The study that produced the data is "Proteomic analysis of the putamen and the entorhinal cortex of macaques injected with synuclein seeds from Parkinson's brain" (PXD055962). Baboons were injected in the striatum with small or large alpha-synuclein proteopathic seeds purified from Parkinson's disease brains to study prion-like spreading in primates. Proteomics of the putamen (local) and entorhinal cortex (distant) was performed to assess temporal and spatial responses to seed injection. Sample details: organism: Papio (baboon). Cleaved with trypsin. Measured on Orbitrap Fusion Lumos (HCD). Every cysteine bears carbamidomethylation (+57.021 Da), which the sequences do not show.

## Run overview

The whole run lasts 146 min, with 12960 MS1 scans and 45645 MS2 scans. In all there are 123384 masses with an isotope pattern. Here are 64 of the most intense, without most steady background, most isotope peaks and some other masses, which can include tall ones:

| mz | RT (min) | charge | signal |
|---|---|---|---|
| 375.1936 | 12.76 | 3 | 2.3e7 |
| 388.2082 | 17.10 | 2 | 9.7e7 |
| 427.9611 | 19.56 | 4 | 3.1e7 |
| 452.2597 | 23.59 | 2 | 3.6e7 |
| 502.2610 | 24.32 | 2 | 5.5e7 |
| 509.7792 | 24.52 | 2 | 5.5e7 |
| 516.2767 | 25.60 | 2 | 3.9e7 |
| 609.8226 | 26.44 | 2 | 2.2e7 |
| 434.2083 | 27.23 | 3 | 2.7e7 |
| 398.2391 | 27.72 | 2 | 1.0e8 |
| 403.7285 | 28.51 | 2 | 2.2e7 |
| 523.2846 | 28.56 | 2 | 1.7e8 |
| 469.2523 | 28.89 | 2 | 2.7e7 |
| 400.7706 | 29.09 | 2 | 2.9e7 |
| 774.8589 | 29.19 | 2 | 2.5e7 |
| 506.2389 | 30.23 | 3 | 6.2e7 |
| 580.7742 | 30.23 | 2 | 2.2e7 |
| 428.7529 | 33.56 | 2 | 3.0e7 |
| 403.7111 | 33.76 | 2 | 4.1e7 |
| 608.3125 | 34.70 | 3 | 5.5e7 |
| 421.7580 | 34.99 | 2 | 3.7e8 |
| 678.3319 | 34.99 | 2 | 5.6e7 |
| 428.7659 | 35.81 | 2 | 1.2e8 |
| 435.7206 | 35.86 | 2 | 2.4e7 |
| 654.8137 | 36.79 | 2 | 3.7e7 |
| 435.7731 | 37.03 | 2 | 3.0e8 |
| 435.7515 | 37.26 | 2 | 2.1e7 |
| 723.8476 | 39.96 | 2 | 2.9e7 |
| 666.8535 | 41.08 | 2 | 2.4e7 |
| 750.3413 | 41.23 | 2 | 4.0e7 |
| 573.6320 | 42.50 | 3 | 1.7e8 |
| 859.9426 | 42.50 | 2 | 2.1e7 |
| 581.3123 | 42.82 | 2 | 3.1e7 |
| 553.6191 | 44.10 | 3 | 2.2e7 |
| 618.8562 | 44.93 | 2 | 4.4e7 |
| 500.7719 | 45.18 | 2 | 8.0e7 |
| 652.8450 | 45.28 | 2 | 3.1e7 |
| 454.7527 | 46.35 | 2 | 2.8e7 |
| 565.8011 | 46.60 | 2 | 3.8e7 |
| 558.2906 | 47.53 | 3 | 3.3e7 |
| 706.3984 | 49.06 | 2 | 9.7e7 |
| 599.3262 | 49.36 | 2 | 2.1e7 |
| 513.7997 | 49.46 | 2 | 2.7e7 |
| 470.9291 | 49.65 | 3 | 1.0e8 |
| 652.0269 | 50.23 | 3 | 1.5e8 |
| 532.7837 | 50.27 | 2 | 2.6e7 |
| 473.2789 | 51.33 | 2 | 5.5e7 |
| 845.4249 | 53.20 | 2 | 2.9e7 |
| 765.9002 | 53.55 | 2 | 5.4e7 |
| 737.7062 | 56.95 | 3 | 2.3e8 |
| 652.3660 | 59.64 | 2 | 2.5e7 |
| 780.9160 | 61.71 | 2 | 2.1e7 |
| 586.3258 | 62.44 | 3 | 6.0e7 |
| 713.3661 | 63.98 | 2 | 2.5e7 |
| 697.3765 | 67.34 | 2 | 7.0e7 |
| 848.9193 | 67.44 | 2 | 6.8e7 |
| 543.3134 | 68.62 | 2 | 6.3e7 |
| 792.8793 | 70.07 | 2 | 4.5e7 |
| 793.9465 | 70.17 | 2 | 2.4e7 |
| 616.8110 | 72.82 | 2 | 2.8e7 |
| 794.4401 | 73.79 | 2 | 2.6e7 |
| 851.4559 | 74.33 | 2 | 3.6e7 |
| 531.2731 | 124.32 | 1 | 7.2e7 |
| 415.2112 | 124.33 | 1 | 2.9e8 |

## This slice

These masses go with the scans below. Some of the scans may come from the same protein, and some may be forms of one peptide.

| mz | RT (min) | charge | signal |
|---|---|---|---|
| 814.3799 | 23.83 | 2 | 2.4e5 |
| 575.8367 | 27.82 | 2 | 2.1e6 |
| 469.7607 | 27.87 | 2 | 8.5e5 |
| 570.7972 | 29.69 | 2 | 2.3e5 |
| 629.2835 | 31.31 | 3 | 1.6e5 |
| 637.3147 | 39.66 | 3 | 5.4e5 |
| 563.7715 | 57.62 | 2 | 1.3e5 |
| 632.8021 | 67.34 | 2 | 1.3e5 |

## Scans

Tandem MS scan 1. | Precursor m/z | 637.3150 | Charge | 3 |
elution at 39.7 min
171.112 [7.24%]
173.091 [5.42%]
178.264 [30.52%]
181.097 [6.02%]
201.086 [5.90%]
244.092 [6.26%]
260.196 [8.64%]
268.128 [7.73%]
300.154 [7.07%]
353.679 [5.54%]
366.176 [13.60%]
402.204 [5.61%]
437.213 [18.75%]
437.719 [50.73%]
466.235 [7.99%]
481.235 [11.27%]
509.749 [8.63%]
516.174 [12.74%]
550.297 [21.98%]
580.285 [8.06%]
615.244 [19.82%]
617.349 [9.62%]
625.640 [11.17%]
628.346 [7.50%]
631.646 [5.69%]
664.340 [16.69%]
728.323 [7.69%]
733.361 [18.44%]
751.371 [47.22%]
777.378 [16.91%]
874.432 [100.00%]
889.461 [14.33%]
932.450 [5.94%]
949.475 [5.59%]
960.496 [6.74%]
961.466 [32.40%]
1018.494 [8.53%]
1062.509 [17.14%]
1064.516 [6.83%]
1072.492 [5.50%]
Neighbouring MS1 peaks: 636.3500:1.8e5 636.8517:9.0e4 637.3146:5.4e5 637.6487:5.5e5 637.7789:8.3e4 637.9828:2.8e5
Fragment annotation: 260.196 is y2; 366.176 is b3; 437.213 is b4; 437.719 is y7++; 466.235 is b9-H2O++; 481.235 is y8++; 509.749 is b10-H2O++; 516.174 is int(PCEE); 550.297 is b5; 580.285 is y10++; 615.244 is int(PCEEV); 617.349 is y5; 664.340 is b6; 728.323 is int(PCEEVI); 733.361 is b7-H2O; 751.371 is b7; 777.378 is y6; 874.432 is y7; 932.450 is b9-NH3; 949.475 is b9; 961.466 is y8; 1018.494 is b10-H2O; 1062.509 is y9
Peptide call: LDHALNSPTSPCEEVIK (confidence 0.99)
From: Phytanoyl-CoA 2-hydroxylase interacting protein like (PHYHIPL, A0A096P572, Papio anubis)

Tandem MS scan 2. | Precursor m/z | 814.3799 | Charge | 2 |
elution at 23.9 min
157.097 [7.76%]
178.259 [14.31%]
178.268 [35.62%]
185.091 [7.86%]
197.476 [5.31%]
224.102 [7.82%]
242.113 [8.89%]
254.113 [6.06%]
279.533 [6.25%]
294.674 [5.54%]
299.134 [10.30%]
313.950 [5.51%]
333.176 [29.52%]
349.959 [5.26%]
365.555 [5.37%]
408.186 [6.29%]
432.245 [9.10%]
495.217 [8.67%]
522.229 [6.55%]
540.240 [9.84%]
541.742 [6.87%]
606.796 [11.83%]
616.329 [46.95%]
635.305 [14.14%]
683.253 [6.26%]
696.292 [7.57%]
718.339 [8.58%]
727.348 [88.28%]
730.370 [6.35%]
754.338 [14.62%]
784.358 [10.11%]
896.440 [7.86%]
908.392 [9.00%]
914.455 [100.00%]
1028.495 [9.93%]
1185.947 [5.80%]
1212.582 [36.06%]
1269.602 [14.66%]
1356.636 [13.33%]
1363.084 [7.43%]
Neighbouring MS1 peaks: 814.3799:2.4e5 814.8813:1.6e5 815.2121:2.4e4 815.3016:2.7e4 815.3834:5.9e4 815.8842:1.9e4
Fragment annotation: 157.097 is int(VG); 185.091 is int(SP); 224.102 is int(PSG-H2O); 242.113 is int(PSG); 254.113 is b3-H2O; 299.134 is int(PSN); 333.176 is y3; 432.245 is y4; 495.217 is b6-H2O; 540.240 is int(PSGPSN); 606.796 is y12++; 616.329 is y6; 635.305 is y13++; 696.292 is b8-H2O; 718.339 is y15-H2O++; 727.348 is y15++; 730.370 is y7; 896.440 is y9-H2O; 914.455 is y9; 1028.495 is y10; 1212.582 is y12; 1269.602 is y13; 1356.636 is y14
Peptide call: SSPSGPSNPSNPSVGEK (confidence 0.99)
From: BRI3 binding protein (BRI3BP, A0A2I3N831, Papio anubis)

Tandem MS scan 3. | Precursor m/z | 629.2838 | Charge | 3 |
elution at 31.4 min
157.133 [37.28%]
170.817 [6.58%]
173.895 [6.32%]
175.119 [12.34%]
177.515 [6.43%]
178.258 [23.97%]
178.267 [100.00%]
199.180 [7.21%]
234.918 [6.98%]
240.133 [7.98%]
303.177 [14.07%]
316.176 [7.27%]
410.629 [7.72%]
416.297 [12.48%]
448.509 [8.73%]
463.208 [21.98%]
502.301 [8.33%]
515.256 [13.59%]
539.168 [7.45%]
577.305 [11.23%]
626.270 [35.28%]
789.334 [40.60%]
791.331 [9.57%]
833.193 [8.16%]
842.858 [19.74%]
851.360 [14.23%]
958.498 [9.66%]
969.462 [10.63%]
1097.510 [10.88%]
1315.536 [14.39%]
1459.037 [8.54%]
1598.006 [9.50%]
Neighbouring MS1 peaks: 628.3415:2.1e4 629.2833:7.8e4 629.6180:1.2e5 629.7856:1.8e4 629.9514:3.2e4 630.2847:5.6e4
Fragment annotation: 157.133 is a2; 175.119 is y1; 303.177 is y2; 463.208 is y3; 626.270 is y4; 789.334 is y5; 851.360 is y13++; 1097.510 is b10; 1315.536 is y10
Peptide call: ALEEKPDDAQYYCQR (confidence 0.99)
From: Protein SGT1 homolog (SUGT1, A0A8I5NCL0, Papio anubis)

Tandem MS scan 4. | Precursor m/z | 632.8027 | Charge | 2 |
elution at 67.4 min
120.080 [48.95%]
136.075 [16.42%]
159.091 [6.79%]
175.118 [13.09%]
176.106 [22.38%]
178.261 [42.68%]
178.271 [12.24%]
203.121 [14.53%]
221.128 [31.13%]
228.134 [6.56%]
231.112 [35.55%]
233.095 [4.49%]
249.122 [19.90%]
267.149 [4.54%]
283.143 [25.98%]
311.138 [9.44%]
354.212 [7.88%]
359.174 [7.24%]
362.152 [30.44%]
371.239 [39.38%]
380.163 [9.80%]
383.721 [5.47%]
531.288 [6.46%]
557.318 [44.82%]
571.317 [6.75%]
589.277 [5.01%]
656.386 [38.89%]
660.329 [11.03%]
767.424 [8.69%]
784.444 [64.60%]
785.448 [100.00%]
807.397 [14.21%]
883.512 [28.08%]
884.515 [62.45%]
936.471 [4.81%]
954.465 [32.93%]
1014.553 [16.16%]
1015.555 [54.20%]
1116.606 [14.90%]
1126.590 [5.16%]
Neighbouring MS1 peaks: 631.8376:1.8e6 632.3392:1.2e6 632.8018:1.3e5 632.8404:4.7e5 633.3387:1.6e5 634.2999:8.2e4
Fragment annotation: 120.080 is F immonium; 136.075 is Y immonium; 175.118 is y1; 283.143 is a2; 311.138 is b2; 531.288 is y4; 660.329 is y5; 807.397 is y6; 954.465 is y7
Peptide call: FYFFEDQLR (confidence 0.99)
From: OCIA domain containing 2 (OCIAD2, A0A096MV74, Papio anubis)
Probably co-isolated: FTMVQVWPVR (2+, m/z 631.84): 249.122 is b2; 371.239 is y3; 380.163 is b3; 557.318 is y4; 656.386 is y5; 784.444 is y6; 883.512 is y7; 1014.553 is y8

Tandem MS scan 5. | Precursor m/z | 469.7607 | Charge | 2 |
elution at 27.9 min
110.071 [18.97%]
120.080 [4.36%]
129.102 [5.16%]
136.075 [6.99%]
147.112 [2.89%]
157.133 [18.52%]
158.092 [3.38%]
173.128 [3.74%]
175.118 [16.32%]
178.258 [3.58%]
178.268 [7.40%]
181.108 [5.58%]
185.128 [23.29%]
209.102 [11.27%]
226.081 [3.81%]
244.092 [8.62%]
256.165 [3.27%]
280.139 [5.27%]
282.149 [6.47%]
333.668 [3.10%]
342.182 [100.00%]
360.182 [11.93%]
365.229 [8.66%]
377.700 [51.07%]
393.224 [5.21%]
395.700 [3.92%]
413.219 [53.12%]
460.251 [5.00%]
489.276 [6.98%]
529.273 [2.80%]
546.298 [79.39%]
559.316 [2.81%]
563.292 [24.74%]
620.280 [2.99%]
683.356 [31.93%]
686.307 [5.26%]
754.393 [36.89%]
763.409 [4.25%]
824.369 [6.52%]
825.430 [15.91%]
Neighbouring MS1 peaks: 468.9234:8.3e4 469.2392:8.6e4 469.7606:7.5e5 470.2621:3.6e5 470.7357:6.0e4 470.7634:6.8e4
Fragment annotation: 110.071 is H immonium; 157.133 is a2; 158.092 is y1-NH3; 175.118 is y1; 181.108 is int(AH-CO); 185.128 is b2; 209.102 is int(AH); 256.165 is b3; 280.139 is int(AAH); 333.668 is y6-NH3++; 342.182 is y6++; 365.229 is a4; 377.700 is y7++; 393.224 is b4; 413.219 is y8++; 489.276 is y4; 529.273 is y5-NH3; 546.298 is y5; 683.356 is y6; 754.393 is y7; 825.430 is y8
Peptide call: IAAHGNSLR (confidence 0.99)
From: Phosphoglycerate mutase (PGAM1, A0A096P603, Papio anubis)

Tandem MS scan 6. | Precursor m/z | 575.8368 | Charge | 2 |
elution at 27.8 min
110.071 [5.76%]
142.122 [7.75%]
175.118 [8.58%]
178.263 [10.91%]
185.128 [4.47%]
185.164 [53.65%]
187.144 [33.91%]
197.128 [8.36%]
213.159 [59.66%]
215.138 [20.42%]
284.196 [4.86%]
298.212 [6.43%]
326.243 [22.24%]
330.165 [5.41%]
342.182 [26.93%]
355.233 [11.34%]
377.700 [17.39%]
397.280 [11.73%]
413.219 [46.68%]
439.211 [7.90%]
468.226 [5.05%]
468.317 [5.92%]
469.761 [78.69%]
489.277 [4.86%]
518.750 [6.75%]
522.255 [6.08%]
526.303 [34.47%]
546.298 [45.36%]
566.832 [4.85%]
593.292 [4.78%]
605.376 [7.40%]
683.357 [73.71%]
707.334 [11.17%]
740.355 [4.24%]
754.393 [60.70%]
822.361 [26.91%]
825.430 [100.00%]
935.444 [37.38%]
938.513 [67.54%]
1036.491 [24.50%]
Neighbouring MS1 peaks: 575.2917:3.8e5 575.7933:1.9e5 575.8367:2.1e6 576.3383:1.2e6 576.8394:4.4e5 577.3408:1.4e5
Compared with scan 5, the neutral mass is about 212.15 Da heavier. Shared peaks include that scan's y4, y5, y6, y6++, y7, y7++, y8 and y8++. Shifted by that mass: that scan's b2 to 397.280 (b4 here), b3 to 468.317 (b5 here), b4 to 605.376 (b6 here).
Fragment annotation: 110.071 is H immonium; 175.118 is y1; 185.128 is int(IA); 185.164 is a2; 213.159 is b2; 298.212 is int(LIA); 326.243 is b3; 342.182 is y6++; 377.700 is y7++; 397.280 is b4; 413.219 is y8++; 468.317 is b5; 469.761 is y9++; 489.277 is y4; 526.303 is y10++; 546.298 is y5; 566.832 is parent-H2O++; 605.376 is b6; 683.357 is y6; 754.393 is y7; 825.430 is y8; 938.513 is y9
Peptide call: VLIAAHGNSLR (confidence 0.99)
From: Phosphoglycerate mutase (PGAM1, A0A096P603, Papio anubis)

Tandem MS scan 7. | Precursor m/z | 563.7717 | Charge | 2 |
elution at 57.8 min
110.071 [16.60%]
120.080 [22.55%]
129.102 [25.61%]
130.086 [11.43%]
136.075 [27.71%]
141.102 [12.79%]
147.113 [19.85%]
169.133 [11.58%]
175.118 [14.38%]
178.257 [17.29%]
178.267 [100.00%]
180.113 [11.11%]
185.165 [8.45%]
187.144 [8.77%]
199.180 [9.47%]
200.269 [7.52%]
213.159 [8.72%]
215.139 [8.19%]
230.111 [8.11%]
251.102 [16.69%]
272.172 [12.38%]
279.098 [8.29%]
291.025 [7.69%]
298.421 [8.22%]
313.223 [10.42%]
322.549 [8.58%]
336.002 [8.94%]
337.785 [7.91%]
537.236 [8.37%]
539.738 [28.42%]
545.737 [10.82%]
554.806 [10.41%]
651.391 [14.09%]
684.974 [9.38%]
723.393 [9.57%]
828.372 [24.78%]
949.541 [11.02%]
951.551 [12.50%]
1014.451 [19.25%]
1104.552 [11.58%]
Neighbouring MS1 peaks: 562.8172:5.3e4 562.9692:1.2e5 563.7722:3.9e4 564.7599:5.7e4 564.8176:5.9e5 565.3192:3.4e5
Fragment annotation: no assignments
Peptide call: no confident match

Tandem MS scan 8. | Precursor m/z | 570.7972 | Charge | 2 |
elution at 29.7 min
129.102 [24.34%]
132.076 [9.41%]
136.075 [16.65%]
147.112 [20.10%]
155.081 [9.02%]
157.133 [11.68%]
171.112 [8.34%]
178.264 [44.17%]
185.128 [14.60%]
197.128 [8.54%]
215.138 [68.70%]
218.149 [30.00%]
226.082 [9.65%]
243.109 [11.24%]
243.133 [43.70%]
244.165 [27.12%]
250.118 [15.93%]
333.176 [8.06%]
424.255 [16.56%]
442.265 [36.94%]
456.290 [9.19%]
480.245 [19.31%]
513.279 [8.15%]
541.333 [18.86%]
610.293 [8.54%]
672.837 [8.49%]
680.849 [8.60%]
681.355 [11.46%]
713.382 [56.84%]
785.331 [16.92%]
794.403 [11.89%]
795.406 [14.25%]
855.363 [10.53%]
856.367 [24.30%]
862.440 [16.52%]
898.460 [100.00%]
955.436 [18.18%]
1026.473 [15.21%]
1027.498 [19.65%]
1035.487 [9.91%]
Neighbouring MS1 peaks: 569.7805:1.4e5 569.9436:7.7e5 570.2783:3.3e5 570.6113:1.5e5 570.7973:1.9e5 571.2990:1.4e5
Fragment annotation: 129.102 is y1-H2O; 147.112 is y1; 197.128 is int(VP); 215.138 is a2; 243.109 is int(GQG); 243.133 is b2; 244.165 is y2; 424.255 is y4-H2O; 442.265 is y4; 541.333 is y5; 713.382 is y7; 898.460 is y9; 1027.498 is y10
Peptide call: LEGQGDVPTPK (confidence 0.99)
From: Protein SGT1 homolog (SUGT1, A0A8I5NCL0, Papio anubis)

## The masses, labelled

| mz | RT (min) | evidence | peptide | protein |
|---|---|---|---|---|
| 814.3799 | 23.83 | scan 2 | SSPSGPSNPSNPSVGEK | BRI3BP |
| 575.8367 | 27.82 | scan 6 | VLIAAHGNSLR | PGAM1 |
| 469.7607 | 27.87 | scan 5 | IAAHGNSLR | PGAM1 |
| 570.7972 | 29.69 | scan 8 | LEGQGDVPTPK | SUGT1 |
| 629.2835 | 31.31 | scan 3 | ALEEKPDDAQYYCQR | SUGT1 |
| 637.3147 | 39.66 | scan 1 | LDHALNSPTSPCEEVIK | PHYHIPL |
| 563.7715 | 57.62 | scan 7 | unlabelled | - |
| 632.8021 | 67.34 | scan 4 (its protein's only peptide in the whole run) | FYFFEDQLR | OCIAD2 (rests on one peptide) |

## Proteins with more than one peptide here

- Scans 3 and 8: 2 peptides of Protein SGT1 homolog (SUGT1, A0A8I5NCL0, Papio anubis). These scans cover residues 37-51 and 225-235 of its 375 residues.
- Scans 5 and 6: 2 peptides of Phosphoglycerate mutase (PGAM1, A0A096P603, Papio anubis). These scans cover residues 181-191 of its 254 residues.